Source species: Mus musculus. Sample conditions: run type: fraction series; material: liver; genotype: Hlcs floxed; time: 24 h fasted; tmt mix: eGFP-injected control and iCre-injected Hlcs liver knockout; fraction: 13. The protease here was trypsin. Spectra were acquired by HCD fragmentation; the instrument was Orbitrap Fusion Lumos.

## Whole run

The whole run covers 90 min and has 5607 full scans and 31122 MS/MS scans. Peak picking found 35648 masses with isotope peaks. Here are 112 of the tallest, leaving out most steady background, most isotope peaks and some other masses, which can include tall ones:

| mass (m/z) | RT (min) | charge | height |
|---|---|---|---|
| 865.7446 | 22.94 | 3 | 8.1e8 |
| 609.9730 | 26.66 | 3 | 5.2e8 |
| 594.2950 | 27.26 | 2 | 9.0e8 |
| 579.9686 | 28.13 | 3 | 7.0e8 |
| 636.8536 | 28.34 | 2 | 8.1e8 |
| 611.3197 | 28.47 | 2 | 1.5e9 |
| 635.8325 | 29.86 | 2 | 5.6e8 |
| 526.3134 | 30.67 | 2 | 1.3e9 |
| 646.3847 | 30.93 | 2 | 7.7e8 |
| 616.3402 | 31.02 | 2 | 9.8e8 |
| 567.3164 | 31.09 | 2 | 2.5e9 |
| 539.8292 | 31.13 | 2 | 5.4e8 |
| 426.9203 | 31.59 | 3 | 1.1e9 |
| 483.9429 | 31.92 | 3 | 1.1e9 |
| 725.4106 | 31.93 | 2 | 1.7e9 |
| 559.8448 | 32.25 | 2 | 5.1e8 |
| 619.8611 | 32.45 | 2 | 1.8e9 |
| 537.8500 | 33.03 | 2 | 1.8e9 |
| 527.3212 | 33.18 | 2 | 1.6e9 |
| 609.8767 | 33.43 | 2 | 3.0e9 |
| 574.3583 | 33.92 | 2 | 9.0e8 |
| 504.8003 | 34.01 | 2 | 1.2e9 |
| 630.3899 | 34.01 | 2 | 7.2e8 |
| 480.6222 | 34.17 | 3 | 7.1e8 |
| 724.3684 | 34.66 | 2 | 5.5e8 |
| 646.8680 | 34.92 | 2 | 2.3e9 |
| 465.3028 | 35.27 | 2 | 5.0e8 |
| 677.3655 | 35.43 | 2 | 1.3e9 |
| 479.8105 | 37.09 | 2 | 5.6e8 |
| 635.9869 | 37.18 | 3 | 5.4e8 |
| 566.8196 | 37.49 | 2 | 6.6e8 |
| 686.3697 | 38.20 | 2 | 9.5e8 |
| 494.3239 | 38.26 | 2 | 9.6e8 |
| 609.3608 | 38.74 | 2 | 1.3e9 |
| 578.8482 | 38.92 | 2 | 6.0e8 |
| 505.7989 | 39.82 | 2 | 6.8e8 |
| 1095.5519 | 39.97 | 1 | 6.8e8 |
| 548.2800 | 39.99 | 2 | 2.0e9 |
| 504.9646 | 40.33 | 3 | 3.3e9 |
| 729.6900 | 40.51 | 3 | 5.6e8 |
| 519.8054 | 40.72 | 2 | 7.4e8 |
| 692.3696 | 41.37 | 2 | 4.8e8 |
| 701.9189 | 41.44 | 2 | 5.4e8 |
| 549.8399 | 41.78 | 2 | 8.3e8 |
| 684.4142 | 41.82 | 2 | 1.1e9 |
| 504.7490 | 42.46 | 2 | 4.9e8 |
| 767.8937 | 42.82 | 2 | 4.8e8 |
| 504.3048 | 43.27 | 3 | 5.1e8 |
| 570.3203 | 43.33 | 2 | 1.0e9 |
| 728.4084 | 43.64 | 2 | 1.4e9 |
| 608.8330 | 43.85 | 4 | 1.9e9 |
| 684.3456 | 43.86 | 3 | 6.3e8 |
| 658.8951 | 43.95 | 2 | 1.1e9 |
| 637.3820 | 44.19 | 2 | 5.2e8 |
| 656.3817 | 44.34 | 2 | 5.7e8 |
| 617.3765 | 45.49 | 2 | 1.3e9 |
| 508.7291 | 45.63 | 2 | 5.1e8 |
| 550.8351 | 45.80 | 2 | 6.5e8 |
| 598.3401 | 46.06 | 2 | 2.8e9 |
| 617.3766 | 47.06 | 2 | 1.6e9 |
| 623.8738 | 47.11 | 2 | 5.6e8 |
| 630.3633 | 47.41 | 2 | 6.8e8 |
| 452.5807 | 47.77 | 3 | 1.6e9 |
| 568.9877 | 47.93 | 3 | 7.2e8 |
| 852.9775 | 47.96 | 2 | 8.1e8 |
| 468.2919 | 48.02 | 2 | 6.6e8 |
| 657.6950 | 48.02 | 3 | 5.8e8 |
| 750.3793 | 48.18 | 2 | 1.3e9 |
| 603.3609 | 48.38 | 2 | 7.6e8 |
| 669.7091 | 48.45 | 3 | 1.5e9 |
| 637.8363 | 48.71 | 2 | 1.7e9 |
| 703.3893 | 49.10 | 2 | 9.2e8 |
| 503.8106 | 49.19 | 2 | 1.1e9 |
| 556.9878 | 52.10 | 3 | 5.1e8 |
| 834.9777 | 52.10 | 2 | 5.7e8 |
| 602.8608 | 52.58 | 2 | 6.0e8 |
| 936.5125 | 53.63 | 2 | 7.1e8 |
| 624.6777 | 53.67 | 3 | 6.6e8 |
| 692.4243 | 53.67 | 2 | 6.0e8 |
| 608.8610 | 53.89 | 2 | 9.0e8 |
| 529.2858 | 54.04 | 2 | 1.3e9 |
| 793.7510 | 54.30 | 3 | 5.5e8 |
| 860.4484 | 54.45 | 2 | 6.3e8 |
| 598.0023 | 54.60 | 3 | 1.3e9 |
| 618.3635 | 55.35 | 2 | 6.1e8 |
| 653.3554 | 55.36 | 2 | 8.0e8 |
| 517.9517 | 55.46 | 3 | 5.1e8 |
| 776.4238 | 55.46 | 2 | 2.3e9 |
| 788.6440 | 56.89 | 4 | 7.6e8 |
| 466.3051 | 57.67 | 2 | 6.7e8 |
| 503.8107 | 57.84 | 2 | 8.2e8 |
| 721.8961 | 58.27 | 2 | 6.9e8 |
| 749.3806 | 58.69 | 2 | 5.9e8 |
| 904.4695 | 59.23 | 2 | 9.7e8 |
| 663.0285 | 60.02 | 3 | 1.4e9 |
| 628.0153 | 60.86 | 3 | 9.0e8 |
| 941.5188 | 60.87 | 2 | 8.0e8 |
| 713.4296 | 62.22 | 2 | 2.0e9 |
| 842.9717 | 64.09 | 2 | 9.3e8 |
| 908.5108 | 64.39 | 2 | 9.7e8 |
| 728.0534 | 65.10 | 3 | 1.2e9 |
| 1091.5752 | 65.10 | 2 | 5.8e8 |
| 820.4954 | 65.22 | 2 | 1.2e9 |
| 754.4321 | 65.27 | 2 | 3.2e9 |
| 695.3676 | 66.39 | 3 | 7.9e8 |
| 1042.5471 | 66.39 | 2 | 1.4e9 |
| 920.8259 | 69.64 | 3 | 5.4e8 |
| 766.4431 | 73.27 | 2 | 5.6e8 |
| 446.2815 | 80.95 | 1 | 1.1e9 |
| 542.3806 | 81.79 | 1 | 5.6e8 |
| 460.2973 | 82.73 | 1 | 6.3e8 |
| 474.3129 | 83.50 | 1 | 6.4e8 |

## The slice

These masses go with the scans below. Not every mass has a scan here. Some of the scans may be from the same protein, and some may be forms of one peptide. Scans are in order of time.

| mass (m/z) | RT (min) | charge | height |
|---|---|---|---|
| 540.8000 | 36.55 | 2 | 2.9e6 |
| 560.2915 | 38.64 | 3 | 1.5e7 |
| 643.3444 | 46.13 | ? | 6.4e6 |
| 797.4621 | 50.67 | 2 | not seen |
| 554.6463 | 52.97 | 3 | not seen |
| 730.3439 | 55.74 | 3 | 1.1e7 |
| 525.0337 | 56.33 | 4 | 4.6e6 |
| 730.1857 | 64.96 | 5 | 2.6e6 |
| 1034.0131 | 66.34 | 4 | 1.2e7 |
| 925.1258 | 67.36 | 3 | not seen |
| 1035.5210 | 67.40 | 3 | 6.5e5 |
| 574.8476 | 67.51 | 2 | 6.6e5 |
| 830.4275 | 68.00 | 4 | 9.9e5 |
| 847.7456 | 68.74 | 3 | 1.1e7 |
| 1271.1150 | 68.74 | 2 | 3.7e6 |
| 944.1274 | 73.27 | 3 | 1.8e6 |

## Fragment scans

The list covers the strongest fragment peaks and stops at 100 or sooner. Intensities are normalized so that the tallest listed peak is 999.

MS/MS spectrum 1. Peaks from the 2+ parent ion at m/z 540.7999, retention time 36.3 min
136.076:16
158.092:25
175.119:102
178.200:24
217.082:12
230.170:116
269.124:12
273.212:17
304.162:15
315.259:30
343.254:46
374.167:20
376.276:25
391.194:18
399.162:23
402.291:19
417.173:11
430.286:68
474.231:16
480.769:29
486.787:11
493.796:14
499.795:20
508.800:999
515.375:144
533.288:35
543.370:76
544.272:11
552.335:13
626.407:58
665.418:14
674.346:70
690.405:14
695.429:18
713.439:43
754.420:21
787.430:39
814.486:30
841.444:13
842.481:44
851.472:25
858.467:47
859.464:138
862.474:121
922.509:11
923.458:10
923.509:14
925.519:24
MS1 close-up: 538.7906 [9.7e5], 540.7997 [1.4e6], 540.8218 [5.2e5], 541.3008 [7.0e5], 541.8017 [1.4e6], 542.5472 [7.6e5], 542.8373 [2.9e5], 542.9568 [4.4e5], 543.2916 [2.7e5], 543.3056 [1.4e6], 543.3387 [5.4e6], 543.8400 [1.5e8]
Leading candidate: (+229.16)-LSIM(+15.99)SER - 99%
Protein: Leucine-rich PPR motif-containing protein, mitochondrial (Lrpprc, Q6PB66)
Ions assigned:
y1-NH3: 158.092
y1: 175.119
cleaved tag: 230.170
y2: 304.162
a1: 315.259
b1: 343.254
y3-NH3: 374.167
y3: 391.194
a2: 402.291
b2: 430.286
y4-CH4SO: 474.231
prec-CH4SO++: 508.800
a3: 515.375
b3: 543.370
b4-CH4SO: 626.407
y6-CH4SO: 674.346
b4: 690.405
b5-CH4SO: 713.439
b6-CH4SO: 842.481

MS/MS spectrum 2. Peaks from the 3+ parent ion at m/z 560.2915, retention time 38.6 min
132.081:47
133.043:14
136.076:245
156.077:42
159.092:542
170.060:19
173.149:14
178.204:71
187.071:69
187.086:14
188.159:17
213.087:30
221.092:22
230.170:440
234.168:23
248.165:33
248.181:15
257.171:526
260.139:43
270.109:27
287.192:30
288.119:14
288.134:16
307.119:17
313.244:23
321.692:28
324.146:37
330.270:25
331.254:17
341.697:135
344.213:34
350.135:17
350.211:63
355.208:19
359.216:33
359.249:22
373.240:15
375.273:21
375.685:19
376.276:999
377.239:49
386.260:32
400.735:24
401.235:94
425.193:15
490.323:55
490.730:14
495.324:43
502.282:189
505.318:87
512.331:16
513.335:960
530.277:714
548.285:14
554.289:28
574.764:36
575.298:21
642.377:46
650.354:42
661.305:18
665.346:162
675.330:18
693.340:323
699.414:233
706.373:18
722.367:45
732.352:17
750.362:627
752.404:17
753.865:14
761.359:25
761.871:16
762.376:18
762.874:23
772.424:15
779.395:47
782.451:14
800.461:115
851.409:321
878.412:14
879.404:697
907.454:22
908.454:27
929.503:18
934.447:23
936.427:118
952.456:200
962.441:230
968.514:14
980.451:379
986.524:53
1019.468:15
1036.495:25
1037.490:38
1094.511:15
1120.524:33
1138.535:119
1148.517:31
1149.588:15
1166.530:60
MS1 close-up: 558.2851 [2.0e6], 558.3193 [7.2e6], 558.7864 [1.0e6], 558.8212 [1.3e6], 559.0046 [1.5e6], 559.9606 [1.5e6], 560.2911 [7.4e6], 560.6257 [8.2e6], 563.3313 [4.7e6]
Leading candidate: (+229.16)-GGGEYGETWHK(+229.16) - 99%
Protein: Prolyl endopeptidase (Prep, Q9QUR6)
Ions assigned:
Y immonium: 136.076
W immonium: 159.092
int(GE): 187.071
int(YG): 221.092
cleaved tag: 230.170
y2++: 257.171
int(TW-CO): 260.139
int(GET-H2O): 270.109
b1: 287.192
int(GET): 288.119
int(TW): 288.134
int(WH): 324.146
y3-NH3++: 341.697
b2: 344.213
int(GEY): 350.135
y3++: 350.211
y1-NH3: 359.249
a3: 373.240
y1: 376.276
y4++: 400.735
b3: 401.235
int(TWH): 425.193
y2-H2O: 495.324
a4: 502.282
y2: 513.335
b4: 530.277
prec-H2O+++: 554.289
y7++: 575.298
a5: 665.346
b5-H2O: 675.330
b5: 693.340
y3: 699.414
a6: 722.367
b6-H2O: 732.352
b6: 750.362
y4-H2O: 782.451
y4: 800.461
a7: 851.409
b7: 879.404
y5: 929.503
a8: 952.456
b8-H2O: 962.441
y6-H2O: 968.514
b8: 980.451
y6: 986.524
a9: 1138.535
b9-H2O: 1148.517
y7: 1149.588
b9: 1166.530

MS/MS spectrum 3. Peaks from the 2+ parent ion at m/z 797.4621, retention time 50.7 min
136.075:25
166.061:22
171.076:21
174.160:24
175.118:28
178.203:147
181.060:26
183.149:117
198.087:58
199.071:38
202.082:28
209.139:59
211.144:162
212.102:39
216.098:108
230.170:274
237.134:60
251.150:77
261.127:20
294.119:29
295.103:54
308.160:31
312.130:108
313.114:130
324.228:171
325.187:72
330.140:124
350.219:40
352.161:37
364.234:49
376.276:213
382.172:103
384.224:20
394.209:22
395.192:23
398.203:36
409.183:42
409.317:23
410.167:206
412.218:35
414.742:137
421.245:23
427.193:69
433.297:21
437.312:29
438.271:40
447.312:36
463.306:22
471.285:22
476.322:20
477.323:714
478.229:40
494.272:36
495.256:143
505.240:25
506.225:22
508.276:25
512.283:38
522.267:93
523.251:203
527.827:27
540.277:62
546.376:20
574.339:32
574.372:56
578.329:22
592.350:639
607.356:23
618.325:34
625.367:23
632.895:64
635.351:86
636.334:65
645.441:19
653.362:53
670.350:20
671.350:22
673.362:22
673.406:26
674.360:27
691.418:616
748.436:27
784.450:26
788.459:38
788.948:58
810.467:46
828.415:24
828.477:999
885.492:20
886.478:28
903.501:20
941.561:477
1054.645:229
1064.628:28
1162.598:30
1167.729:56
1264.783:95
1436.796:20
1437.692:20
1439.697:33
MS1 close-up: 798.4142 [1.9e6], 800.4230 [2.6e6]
Leading candidate: QSNPLLIHVDTK(+229.16) - 99%
Protein: Prolyl endopeptidase (Prep, Q9QUR6)
Ions assigned:
int(PL-CO): 183.149
b2-H2O: 198.087
b2-NH3: 199.071
int(SN): 202.082
int(HV-CO): 209.139
int(PL): 211.144
int(NP): 212.102
b2: 216.098
cleaved tag: 230.170
int(HV): 237.134
int(IH): 251.150
b3-H2O: 312.130
b3-NH3: 313.114
int(PLL): 324.228
int(NPL): 325.187
b3: 330.140
int(IHV): 350.219
int(HVD): 352.161
int(LIH): 364.234
y1: 376.276
b4-H2O: 409.183
b4-NH3: 410.167
int(SNPL): 412.218
b4: 427.193
int(PLLI): 437.312
int(NPLL): 438.271
int(LIHV): 463.306
y6++: 471.285
y2: 477.323
a5: 512.283
b5-H2O: 522.267
b5-NH3: 523.251
y7++: 527.827
b5: 540.277
y3-H2O: 574.339
int(PLLIH): 574.372
y3: 592.350
a6: 625.367
y9++: 632.895
b6-H2O: 635.351
b6-NH3: 636.334
b6: 653.362
y4-H2O: 673.406
y4: 691.418
b7-H2O: 748.436
prec-H2O++: 788.459
prec-NH3++: 788.948
y5-H2O: 810.467
y5: 828.477
b8-H2O: 885.492
b8-NH3: 886.478
b8: 903.501
y6: 941.561
y7: 1054.645
y8: 1167.729
y9: 1264.783

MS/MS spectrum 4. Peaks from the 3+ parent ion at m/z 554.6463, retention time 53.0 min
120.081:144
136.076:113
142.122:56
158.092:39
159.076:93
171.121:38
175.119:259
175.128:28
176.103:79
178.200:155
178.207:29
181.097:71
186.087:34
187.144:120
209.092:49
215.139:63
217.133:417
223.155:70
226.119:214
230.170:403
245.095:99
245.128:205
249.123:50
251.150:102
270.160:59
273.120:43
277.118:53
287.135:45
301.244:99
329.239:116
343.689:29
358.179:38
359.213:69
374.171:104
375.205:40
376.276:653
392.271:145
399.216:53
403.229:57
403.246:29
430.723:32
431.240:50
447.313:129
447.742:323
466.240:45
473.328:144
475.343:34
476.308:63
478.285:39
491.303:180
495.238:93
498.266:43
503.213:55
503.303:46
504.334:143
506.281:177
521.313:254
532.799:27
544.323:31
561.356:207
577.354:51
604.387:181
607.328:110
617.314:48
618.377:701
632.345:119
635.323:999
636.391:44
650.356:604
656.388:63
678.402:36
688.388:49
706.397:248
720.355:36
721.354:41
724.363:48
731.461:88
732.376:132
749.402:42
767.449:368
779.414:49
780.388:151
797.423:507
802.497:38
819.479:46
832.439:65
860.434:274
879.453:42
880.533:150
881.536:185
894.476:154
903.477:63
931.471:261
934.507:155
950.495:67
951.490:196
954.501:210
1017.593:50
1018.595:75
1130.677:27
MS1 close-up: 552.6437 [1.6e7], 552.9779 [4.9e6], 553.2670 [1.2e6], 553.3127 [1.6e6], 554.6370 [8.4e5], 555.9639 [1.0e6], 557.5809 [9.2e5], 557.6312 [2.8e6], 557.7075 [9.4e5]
Leading candidate: (+229.16)-EFEPQAIGGGAK(+229.16) - 99%
Protein: Sec1 family domain-containing protein 2 (Scfd2, Q8BTY8)
Ions assigned:
F immonium: 120.081
int(GGA): 186.087
cleaved tag: 230.170
b1: 359.213
int(FEP): 374.171
y1: 376.276
y2: 447.313
a2: 478.285
y3: 504.334
b2: 506.281
y4-NH3: 544.323
y4: 561.356
a3: 607.328
b3-H2O: 617.314
y5: 618.377
b3: 635.323
y6: 731.461
b4: 732.376
y7: 802.497
a5: 832.439
b5: 860.434
a6: 903.477
b6: 931.471

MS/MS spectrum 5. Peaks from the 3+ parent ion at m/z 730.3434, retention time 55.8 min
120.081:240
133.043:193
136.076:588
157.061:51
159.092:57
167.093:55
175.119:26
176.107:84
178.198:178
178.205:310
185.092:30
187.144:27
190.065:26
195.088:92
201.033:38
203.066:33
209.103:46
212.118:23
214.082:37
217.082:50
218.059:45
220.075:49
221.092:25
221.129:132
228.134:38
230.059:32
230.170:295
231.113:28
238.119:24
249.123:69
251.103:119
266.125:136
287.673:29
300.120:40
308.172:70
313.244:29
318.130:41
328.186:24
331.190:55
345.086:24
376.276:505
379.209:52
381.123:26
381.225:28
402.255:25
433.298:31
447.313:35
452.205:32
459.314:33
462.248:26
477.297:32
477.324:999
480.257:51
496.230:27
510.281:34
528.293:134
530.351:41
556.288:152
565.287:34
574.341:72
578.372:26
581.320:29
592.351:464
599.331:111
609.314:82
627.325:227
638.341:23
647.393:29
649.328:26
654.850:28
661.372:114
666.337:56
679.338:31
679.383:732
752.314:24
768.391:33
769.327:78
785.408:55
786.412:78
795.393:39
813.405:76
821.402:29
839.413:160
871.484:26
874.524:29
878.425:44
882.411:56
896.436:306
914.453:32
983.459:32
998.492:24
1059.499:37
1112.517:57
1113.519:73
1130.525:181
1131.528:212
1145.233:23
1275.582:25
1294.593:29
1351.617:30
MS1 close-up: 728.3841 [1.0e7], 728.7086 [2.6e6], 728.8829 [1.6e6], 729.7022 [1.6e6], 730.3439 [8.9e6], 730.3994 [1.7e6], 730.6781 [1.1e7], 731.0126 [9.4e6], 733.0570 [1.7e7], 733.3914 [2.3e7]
Leading candidate: FTIGHAWTTDYGC(+57.02)SDTK(+229.16) - 99%
Protein: Prolyl endopeptidase (Prep, Q9QUR6)
Ions assigned:
F immonium: 120.081
C(cam) immonium: 133.043
Y immonium: 136.076
W immonium: 159.092
int(GH-CO): 167.093
int(GC(+57.02)-CO): 190.065
int(GH): 195.088
int(SD): 203.066
int(HA): 209.103
int(TD): 217.082
int(GC(+57.02)): 218.059
int(YG): 221.092
a2: 221.129
cleaved tag: 230.170
b2-H2O: 231.113
b2: 249.123
int(GHA): 266.125
y3-H2O++: 287.673
int(TTD-H2O): 300.120
int(IGH): 308.172
int(TTD): 318.130
y4-H2O++: 331.190
y1: 376.276
int(IGHA): 379.209
int(YGC(+57.02)): 381.123
int(GHAW): 452.205
y2-H2O: 459.314
y2: 477.324
int(HAWT): 496.230
a5: 528.293
b5: 556.288
y3-H2O: 574.341
y3: 592.351
a6: 599.331
b6-H2O: 609.314
b6: 627.325
y4-H2O: 661.372
y4: 679.383
a7: 785.408
b7-H2O: 795.393
b7: 813.405
y5-H2O: 821.402
y5: 839.413
y6-H2O: 878.425
y6: 896.436
b8: 914.453
y7: 1059.499
b10-H2O: 1112.517
b10-H2O M+1: 1113.519
b10: 1130.525
b10 M+1: 1131.528
y9: 1275.582

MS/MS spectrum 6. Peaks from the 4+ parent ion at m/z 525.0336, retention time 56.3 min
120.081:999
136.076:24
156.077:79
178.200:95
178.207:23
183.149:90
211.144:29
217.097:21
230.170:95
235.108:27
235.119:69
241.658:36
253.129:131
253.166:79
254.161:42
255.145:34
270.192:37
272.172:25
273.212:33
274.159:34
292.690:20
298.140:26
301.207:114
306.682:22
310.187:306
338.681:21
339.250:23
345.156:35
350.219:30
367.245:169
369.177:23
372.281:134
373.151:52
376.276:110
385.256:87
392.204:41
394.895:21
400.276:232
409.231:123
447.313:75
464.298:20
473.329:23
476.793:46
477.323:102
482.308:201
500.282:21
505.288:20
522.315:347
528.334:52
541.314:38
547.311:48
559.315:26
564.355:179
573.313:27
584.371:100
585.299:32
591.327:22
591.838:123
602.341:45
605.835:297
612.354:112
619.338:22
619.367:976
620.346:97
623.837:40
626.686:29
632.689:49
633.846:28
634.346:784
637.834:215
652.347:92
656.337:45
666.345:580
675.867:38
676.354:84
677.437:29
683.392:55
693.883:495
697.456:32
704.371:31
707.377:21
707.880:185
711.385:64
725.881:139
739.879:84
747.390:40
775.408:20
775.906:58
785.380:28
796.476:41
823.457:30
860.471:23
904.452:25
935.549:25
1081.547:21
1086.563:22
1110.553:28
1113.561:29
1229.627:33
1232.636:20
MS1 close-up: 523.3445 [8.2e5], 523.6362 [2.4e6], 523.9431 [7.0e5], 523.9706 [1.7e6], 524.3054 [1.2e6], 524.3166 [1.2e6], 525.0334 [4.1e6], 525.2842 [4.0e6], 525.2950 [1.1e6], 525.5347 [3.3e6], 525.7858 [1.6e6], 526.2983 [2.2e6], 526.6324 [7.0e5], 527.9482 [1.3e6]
Leading candidate: (+229.16)-AVM(+15.99)EALREEGFPIRPH - 99%
Protein: Leucine-rich PPR motif-containing protein, mitochondrial (Lrpprc, Q6PB66)
Ions assigned:
F immonium: 120.081
y1: 156.077
int(PI-CO): 183.149
int(PI): 211.144
cleaved tag: 230.170
y2-H2O: 235.119
y2: 253.129
int(RP): 254.161
int(LR): 270.192
a1: 273.212
b1: 301.207
y5++: 310.187
int(PIR): 367.245
a2: 372.281
y3-NH3: 392.204
b2: 400.276
y3: 409.231
int(PIRP): 464.298
b7-NH3++: 500.282
y4-NH3: 505.288
y4: 522.315
b3: 547.311
b8++: 573.313
y5-NH3: 602.341
b4-CH4SO: 612.354
y5: 619.367
b9++: 637.834
b10++: 666.345
y11++: 675.867
b4: 676.354
b5-CH4SO: 683.392
y12++: 711.385
b11++: 739.879
b5: 747.390
y13++: 775.906
b6-CH4SO: 796.476
y7: 823.457
b6: 860.471
y9: 1081.547

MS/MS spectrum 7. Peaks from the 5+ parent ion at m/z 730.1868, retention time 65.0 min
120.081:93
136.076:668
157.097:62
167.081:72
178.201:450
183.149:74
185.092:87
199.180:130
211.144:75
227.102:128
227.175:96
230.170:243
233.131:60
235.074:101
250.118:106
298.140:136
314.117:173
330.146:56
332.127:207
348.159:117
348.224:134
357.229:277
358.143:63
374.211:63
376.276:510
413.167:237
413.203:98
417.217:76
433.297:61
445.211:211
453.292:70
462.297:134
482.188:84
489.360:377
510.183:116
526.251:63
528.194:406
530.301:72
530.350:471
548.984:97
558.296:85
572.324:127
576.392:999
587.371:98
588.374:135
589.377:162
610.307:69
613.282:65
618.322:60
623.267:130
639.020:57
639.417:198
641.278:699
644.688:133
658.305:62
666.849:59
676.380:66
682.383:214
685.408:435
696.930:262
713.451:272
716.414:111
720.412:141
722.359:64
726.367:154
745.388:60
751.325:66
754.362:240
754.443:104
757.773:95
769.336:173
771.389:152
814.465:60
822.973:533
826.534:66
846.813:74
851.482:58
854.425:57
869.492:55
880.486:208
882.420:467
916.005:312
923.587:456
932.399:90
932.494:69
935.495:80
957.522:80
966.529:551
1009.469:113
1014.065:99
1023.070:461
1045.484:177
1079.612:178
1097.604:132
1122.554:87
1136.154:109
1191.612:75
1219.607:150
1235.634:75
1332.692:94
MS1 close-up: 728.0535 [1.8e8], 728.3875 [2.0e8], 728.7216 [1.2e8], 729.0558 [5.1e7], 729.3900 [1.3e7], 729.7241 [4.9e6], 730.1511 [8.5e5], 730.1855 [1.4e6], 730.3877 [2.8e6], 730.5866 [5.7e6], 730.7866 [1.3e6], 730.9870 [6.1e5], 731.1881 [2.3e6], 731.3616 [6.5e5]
Leading candidate: LPEADDIQYPSM(+15.99)LLLTADHDDRVVPLHSLK(+229.16) - 95%
Protein: Prolyl endopeptidase (Prep, Q9QUR6)
Ions assigned:
Y immonium: 136.076
int(PS-CO): 157.097
int(PS-H2O): 167.081
a2: 183.149
int(PS): 185.092
int(LL-CO): 199.180
b2: 211.144
int(PE): 227.102
int(LL): 227.175
cleaved tag: 230.170
int(SM(+15.99)): 235.074
int(PEA): 298.140
int(PSM(+15.99)-H2O): 314.117
int(SM(+15.99)L-H2O): 330.146
int(PSM(+15.99)): 332.127
int(SM(+15.99)L): 348.159
y4-H2O++: 348.224
y4++: 357.229
int(M(+15.99)LL): 374.211
y1: 376.276
int(PEAD): 413.167
int(PSM(+15.99)L): 445.211
y6-H2O++: 453.292
y6++: 462.297
y2: 489.360
b5: 526.251
int(PEADD): 528.194
y12+++: 548.984
int(PSM(+15.99)LL): 558.296
y3: 576.392
a6: 613.282
b6-H2O: 623.267
y9++: 639.417
b6: 641.278
y15+++: 644.688
y16+++: 682.383
y10++: 696.930
y4: 713.451
a7: 726.367
b7: 754.362
y11++: 754.443
y18+++: 757.773
y12-NH3++: 814.465
y12++: 822.973
y5: 826.534
a8: 854.425
y13++: 880.486
b8: 882.420
y14++: 916.005
y6: 923.587
y15-H2O++: 957.522
y15++: 966.529
y16-H2O++: 1014.065
y16++: 1023.070
b9: 1045.484
y17++: 1079.612
y18++: 1136.154

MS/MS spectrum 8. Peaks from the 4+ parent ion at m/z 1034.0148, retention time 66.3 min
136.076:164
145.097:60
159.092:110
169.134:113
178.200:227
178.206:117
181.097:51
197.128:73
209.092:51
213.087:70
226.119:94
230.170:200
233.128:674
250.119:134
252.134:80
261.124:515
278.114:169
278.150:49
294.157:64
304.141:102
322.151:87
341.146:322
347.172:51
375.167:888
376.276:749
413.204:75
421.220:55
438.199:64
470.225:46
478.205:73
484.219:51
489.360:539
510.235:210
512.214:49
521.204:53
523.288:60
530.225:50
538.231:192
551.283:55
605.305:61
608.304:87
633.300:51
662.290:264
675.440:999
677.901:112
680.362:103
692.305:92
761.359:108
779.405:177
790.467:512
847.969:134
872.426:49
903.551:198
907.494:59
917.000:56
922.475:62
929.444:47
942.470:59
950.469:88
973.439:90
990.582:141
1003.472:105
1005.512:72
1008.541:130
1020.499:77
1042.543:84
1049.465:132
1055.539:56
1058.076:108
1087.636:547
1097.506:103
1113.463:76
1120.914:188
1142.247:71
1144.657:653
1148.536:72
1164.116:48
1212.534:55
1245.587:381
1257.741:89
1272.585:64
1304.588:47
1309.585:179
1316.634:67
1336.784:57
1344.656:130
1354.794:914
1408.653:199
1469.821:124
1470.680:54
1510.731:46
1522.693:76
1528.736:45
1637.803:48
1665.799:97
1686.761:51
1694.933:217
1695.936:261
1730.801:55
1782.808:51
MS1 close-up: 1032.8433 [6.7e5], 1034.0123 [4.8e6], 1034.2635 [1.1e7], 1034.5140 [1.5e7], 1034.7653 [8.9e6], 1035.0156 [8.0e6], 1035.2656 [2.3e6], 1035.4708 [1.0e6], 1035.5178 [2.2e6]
Leading candidate: ATPYNYPVPVRDDGNM(+15.99)PDVPSHPQDPLGPSLDWLK(+229.16) - 85%; or anything else - 15%
Protein: NADH dehydrogenase [ubiquinone] 1 alpha subcomplex subunit 3 (Ndufa3, Q9CQ91)
Ions assigned:
Y immonium: 136.076
a2: 145.097
W immonium: 159.092
int(PV-CO): 169.134
int(PV): 197.128
int(PD): 213.087
int(PQ): 226.119
cleaved tag: 230.170
int(PY-CO): 233.128
int(YN-CO): 250.119
b3-H2O: 252.134
int(PY): 261.124
int(YN): 278.114
int(PSH-H2O): 304.141
int(PSH): 322.151
int(PQD): 341.146
int(PYN): 375.167
y1: 376.276
int(PSLD): 413.204
int(VPSH): 421.220
int(PQDP): 438.199
int(HPQD): 478.205
y2: 489.360
b5-NH3: 530.225
int(PYNY): 538.231
int(PQDPL): 551.283
int(PQDPLG): 608.304
int(PDVPSH): 633.300
int(PSHPQD): 662.290
y3: 675.440
y10++: 677.901
b6-H2O: 692.305
y4: 790.467
y13++: 847.969
y5: 903.551
y14-H2O++: 907.494
y6: 990.582
y16++: 1008.541
y17++: 1058.076
y7: 1087.636
y8: 1144.657
y19++: 1164.116
y9: 1257.741
y10-H2O: 1336.784
y10: 1354.794
y11: 1469.821
y13: 1694.933
y13 M+1: 1695.936

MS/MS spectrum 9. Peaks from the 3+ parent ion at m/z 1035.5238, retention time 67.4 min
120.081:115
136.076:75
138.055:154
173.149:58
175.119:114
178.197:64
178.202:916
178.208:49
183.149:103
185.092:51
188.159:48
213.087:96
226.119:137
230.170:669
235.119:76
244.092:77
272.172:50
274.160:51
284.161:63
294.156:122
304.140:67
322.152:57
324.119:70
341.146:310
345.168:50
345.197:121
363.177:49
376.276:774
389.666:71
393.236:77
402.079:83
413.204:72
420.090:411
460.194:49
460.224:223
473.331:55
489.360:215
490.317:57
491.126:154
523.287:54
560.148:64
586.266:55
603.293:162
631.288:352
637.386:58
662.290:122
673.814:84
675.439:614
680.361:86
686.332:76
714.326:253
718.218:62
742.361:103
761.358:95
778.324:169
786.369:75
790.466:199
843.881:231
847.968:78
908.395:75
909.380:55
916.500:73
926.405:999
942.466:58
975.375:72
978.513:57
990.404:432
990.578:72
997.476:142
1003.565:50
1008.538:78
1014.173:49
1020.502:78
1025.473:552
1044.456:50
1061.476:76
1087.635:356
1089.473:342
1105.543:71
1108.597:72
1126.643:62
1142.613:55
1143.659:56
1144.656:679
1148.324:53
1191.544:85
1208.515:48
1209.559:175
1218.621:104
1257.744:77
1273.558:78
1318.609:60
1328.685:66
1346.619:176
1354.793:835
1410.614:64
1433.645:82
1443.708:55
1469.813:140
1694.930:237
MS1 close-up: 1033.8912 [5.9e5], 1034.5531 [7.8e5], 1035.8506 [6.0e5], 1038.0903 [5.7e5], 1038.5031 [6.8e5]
Compared with scan 8, this peptide measures about 1028.48 Da lighter. Shared peaks include scan 8's y7, y8, y9, y10, y11, y13, y13++ and y16++.
Leading candidate: (+229.16)-DDGNM(+15.99)PDVPSHPQDPLGPSLDWLK(+229.16) - 90%
Protein: NADH dehydrogenase [ubiquinone] 1 alpha subcomplex subunit 3 (Ndufa3, Q9CQ91)
Ions assigned:
cleaved tag: 230.170
int(VPS): 284.161
int(PSH-H2O): 304.140
int(PSH): 322.152
int(PQD): 341.146
b1: 345.197
int(HPQ): 363.177
y1: 376.276
int(PSLD): 413.204
b2: 460.224
y2: 489.360
a4: 603.293
b4: 631.288
int(PSHPQD): 662.290
y3: 675.439
b5-CH4SO: 714.326
b5: 778.324
y4: 790.466
y13++: 847.968
y14++: 916.500
b7-CH4SO: 926.405
b7: 990.404
y6: 990.578
y16++: 1008.538
b8-CH4SO: 1025.473
a8: 1061.476
y7: 1087.635
b8: 1089.473
y8-H2O: 1126.643
y8: 1144.656
b10-CH4SO: 1209.559
y9: 1257.744
b10: 1273.558
b11-CH4SO: 1346.619
y10: 1354.793
b11: 1410.614
y11: 1469.813
y13: 1694.930

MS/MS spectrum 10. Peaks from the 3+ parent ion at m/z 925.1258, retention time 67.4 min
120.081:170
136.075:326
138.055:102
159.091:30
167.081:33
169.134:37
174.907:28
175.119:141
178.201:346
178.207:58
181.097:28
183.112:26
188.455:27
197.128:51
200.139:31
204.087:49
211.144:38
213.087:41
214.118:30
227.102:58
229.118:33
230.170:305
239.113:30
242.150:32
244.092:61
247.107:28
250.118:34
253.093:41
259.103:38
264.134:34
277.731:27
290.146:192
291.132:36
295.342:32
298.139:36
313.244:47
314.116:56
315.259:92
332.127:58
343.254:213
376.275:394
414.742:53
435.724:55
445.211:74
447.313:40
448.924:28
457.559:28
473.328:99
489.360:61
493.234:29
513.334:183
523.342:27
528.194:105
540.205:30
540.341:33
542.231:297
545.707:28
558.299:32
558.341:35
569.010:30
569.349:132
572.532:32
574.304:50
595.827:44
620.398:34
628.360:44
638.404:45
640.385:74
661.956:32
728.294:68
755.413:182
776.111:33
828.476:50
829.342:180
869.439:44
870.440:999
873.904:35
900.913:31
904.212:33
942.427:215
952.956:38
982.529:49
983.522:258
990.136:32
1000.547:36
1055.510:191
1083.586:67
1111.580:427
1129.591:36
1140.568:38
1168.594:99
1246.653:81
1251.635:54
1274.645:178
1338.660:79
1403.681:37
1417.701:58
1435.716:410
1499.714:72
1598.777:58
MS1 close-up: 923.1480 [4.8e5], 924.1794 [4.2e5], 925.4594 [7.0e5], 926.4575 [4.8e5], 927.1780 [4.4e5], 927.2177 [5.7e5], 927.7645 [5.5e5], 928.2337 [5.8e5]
Leading candidate: (+229.16)-LPEADDIQYPSM(+15.99)LLLTADHDDR - 99%
Protein: Prolyl endopeptidase (Prep, Q9QUR6)
Ions assigned:
Y immonium: 136.075
y1: 175.119
int(PE): 227.102
int(DI): 229.118
cleaved tag: 230.170
int(IQ): 242.150
int(DH): 253.093
y2: 290.146
int(PEA): 298.139
int(PSM(+15.99)-H2O): 314.116
a1: 315.259
int(PSM(+15.99)): 332.127
b1: 343.254
int(PSM(+15.99)L): 445.211
int(PEADD): 528.194
y4: 542.231
int(PSM(+15.99)LL): 558.299
b3: 569.349
b4: 640.385
y6: 728.294
b5: 755.413
y7: 829.342
b6: 870.440
y8: 942.427
b7: 983.522
y9: 1055.510
a8: 1083.586
b8: 1111.580
y10: 1168.594
a9: 1246.653
y11-CH4SO: 1251.635
b9: 1274.645
y12-CH4SO: 1338.660
y13-CH4SO: 1435.716
y13: 1499.714
y14-CH4SO: 1598.777

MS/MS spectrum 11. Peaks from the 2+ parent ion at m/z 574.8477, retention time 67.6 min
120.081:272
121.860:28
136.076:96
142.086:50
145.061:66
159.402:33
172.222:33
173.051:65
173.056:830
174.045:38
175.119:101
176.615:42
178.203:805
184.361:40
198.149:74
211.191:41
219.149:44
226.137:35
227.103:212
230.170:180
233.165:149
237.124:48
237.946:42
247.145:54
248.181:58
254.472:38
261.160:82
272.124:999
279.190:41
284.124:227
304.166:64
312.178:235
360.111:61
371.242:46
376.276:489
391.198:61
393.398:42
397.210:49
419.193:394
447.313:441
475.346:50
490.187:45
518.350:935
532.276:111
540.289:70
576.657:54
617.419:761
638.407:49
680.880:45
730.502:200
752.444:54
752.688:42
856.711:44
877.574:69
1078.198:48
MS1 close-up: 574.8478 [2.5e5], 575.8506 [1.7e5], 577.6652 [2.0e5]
Leading candidate: (+42.01)-FQTLIQK(+229.16) - 75%; or (+42.01)-FQTLLQK(+229.16) - 5%; or anything else - 20%
Protein: ATP synthase F(0) complex subunit j, mitochondrial (Atp5mj, P56379) (or a close relative), if the peptide is right
Ions assigned for the first candidate:
F immonium: 120.081
cleaved tag: 230.170
y1: 376.276
a3: 391.198
b3: 419.193
b4: 532.276
y3: 617.419
y4: 730.502

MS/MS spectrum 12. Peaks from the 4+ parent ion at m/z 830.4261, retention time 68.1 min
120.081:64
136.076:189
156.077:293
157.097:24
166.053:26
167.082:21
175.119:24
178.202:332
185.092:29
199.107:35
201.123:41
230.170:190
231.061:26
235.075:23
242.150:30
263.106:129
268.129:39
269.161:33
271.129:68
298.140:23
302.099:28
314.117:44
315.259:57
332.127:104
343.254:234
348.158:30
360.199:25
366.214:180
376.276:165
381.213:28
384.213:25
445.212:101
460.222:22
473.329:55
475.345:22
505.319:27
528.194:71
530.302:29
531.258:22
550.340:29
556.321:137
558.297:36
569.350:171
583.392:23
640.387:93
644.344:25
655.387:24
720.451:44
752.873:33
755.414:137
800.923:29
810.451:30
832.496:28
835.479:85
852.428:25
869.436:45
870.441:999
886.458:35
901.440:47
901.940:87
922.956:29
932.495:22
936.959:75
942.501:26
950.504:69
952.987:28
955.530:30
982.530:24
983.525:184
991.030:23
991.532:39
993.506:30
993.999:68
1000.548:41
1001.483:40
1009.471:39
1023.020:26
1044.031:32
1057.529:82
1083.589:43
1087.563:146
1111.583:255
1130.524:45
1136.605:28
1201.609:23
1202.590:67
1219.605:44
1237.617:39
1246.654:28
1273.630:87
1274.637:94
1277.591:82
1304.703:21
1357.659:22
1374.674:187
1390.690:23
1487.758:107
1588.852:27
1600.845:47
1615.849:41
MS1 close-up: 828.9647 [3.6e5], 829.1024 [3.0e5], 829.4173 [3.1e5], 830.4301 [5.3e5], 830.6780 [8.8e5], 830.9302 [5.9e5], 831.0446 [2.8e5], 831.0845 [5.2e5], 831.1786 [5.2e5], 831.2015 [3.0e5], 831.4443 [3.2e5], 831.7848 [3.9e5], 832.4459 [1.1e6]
Relative to scan 10, the neutral mass is about 545.32 Da heavier. Shared peaks include scan 10's b1, b3, b4, b5, b6, b7, b8 and b9. Shifted by that mass: that scan's y1 to 720.451 (y6 here), y2 to 835.479 (y7 here), y4 to 1087.563 (y9 here), y6 to 1273.630 (y11 here), y7 to 1374.674 (y12 here).
Leading candidate: (+229.16)-LPEADDIQYPSM(+15.99)LLLTADHDDRVVPLH - 95%
Protein: Prolyl endopeptidase (Prep, Q9QUR6)
Ions assigned:
Y immonium: 136.076
y1: 156.077
int(PS-CO): 157.097
int(PS-H2O): 167.082
int(PS): 185.092
cleaved tag: 230.170
int(DD): 231.061
int(SM(+15.99)): 235.075
int(IQ): 242.150
y2: 269.161
int(PEA): 298.140
int(ADD): 302.099
int(PSM(+15.99)-H2O): 314.117
a1: 315.259
int(PSM(+15.99)): 332.127
b1: 343.254
int(YPS): 348.158
y3: 366.214
int(PSM(+15.99)L): 445.212
int(PEADD): 528.194
int(PSM(+15.99)LL): 558.297
b3: 569.350
b4: 640.387
y6: 720.451
b5: 755.414
y14++: 800.923
y7: 835.479
b6-H2O: 852.428
b6: 870.441
y8-H2O: 932.495
y8: 950.504
a7: 955.530
b7: 983.525
y18-CH4SO++: 991.030
y18-CH4SO++ M+1: 991.532
y18++: 1023.020
a8: 1083.589
y9: 1087.563
b8: 1111.583
y10: 1202.590
a9: 1246.654
y11: 1273.630
b9: 1274.637
y12-NH3: 1357.659
y12: 1374.674
y13: 1487.758
y14: 1600.845

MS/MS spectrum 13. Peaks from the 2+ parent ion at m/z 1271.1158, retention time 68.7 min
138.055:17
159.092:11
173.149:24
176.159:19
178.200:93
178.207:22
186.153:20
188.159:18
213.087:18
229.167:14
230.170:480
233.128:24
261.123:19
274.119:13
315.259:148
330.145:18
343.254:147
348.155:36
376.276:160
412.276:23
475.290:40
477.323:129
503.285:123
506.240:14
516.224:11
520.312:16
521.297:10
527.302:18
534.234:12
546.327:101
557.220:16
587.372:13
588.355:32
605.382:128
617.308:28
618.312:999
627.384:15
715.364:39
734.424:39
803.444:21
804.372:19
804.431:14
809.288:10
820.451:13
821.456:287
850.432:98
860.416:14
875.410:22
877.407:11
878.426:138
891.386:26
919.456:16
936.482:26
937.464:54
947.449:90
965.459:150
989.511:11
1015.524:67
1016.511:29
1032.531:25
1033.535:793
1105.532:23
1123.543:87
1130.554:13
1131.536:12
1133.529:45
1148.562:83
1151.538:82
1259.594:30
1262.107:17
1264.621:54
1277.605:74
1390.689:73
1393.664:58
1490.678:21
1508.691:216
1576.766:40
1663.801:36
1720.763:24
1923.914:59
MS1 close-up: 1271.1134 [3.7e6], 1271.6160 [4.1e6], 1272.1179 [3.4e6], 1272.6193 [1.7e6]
Leading candidate: (+229.16)-IC(+57.02)DPYSWLEDPDSEQTK(+229.16) - 99%
Protein: Prolyl endopeptidase (Prep, Q9QUR6)
Ions assigned:
W immonium: 159.092
int(DP): 213.087
cleaved tag: 230.170
int(PY-CO): 233.128
int(PY): 261.123
int(SW): 274.119
a1: 315.259
int(PYS-H2O): 330.145
b1: 343.254
int(PYS): 348.155
y1: 376.276
a2: 475.290
y2: 477.323
b2: 503.285
int(PYSW): 534.234
int(PDSEQ): 557.220
y3-H2O: 587.372
y3-NH3: 588.355
y3: 605.382
b3: 618.312
b4: 715.364
y4: 734.424
y5-H2O: 803.444
y5-NH3: 804.431
y5: 821.456
a5: 850.432
b5-H2O: 860.416
b5: 878.426
y6-NH3: 919.456
y6: 936.482
a6: 937.464
b6-H2O: 947.449
b6: 965.459
y7-H2O: 1015.524
y7-NH3: 1016.511
y7: 1033.535
a7: 1123.543
y8-H2O: 1130.554
y8-NH3: 1131.536
b7-H2O: 1133.529
y8: 1148.562
b7: 1151.538
y9-H2O: 1259.594
prec-H2O++: 1262.107
b8: 1264.621
y9: 1277.605
y10: 1390.689
b9: 1393.664
b10-H2O: 1490.678
b10: 1508.691
y11: 1576.766
y12: 1663.801
b12: 1720.763
y14: 1923.914

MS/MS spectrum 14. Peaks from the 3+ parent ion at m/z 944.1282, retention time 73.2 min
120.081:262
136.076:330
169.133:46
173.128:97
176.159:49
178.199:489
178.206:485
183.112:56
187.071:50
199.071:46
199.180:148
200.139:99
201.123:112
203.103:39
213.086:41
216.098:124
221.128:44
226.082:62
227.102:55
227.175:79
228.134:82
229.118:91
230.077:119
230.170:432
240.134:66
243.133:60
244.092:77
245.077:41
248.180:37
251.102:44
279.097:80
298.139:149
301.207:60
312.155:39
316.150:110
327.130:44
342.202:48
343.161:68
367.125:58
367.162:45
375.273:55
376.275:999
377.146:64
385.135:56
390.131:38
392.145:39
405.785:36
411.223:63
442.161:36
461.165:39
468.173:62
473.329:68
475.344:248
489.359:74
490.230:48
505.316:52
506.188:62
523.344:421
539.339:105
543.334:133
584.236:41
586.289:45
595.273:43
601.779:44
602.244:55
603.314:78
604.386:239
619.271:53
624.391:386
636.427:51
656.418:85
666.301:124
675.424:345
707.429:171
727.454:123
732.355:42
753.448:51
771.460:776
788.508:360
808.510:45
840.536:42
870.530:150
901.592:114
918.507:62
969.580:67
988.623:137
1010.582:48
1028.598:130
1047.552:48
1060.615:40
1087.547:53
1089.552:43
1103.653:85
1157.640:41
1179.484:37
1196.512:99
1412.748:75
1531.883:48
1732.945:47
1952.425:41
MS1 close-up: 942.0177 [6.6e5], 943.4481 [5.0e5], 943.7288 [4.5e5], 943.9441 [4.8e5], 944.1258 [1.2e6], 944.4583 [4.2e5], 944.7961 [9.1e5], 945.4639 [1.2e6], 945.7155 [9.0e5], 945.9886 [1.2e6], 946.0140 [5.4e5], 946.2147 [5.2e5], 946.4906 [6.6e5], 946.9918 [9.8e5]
Leading candidate: LIDNFEGEYDYVTNEGTVFTFK(+229.16) - 99%
Protein: Prolyl endopeptidase (Prep, Q9QUR6)
Ions assigned:
F immonium: 120.081
Y immonium: 136.076
a2: 199.180
b2: 227.175
cleaved tag: 230.170
b3: 342.202
int(IDN): 343.161
y1: 376.275
int(DNF): 377.146
int(YDY): 442.161
int(IDNF): 490.230
int(DNFE): 506.188
y2: 523.344
b5-NH3: 586.289
b5: 603.314
y3: 624.391
b6: 732.355
y4-H2O: 753.448
y4: 771.460
y5: 870.530
y7-H2O: 1010.582
y7: 1028.598
y8: 1157.640
b10-NH3: 1179.484
b10: 1196.512

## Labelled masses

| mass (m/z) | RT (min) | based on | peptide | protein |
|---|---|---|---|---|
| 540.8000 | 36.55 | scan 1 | (+229.16)-LSIM(+15.99)SER | Lrpprc |
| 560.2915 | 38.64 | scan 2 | (+229.16)-GGGEYGETWHK(+229.16) | Prep |
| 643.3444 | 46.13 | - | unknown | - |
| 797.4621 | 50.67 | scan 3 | QSNPLLIHVDTK(+229.16) | Prep |
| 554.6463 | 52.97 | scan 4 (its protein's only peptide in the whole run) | (+229.16)-EFEPQAIGGGAK(+229.16) | Scfd2 (rests on one peptide) |
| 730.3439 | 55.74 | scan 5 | FTIGHAWTTDYGC(+57.02)SDTK(+229.16) | Prep |
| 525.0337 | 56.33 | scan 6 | (+229.16)-AVM(+15.99)EALREEGFPIRPH | Lrpprc |
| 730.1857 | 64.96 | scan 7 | LPEADDIQYPSM(+15.99)LLLTADHDDRVVPLHSLK(+229.16) | Prep |
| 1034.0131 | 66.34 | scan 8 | ATPYNYPVPVRDDGNM(+15.99)PDVPSHPQDPLGPSLDWLK(+229.16) | Ndufa3 |
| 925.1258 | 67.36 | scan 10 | (+229.16)-LPEADDIQYPSM(+15.99)LLLTADHDDR | Prep |
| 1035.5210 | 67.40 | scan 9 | (+229.16)-DDGNM(+15.99)PDVPSHPQDPLGPSLDWLK(+229.16) | Ndufa3 |
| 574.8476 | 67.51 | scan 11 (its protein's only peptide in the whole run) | (+42.01)-FQTLIQK(+229.16) (uncertain) | Atp5mj (or a close relative), if the peptide is right (rests on one peptide) |
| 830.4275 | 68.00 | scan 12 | (+229.16)-LPEADDIQYPSM(+15.99)LLLTADHDDRVVPLH | Prep |
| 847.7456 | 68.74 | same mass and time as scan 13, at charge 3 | (+229.16)-IC(+57.02)DPYSWLEDPDSEQTK(+229.16) | Prep |
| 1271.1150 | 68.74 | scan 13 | (+229.16)-IC(+57.02)DPYSWLEDPDSEQTK(+229.16) | Prep |
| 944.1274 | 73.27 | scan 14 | LIDNFEGEYDYVTNEGTVFTFK(+229.16) | Prep |

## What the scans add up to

- Scans 1 and 6: 2 peptides of Leucine-rich PPR motif-containing protein, mitochondrial (Lrpprc, Q6PB66). These scans cover residues 424-439 and 1235-1241 of its 1392 residues.
- Scans 2, 3, 5, 7, 10, 12, 13 and 14: 8 peptides of Prolyl endopeptidase (Prep, Q9QUR6). These scans cover residues 24-40, 282-303, 506-516, 589-605, 622-651 and 666-677 of its 710 residues.
- Scans 8 and 9: 2 peptides of NADH dehydrogenase [ubiquinone] 1 alpha subcomplex subunit 3 (Ndufa3, Q9CQ91). These scans cover residues 48-82 of its 84 residues.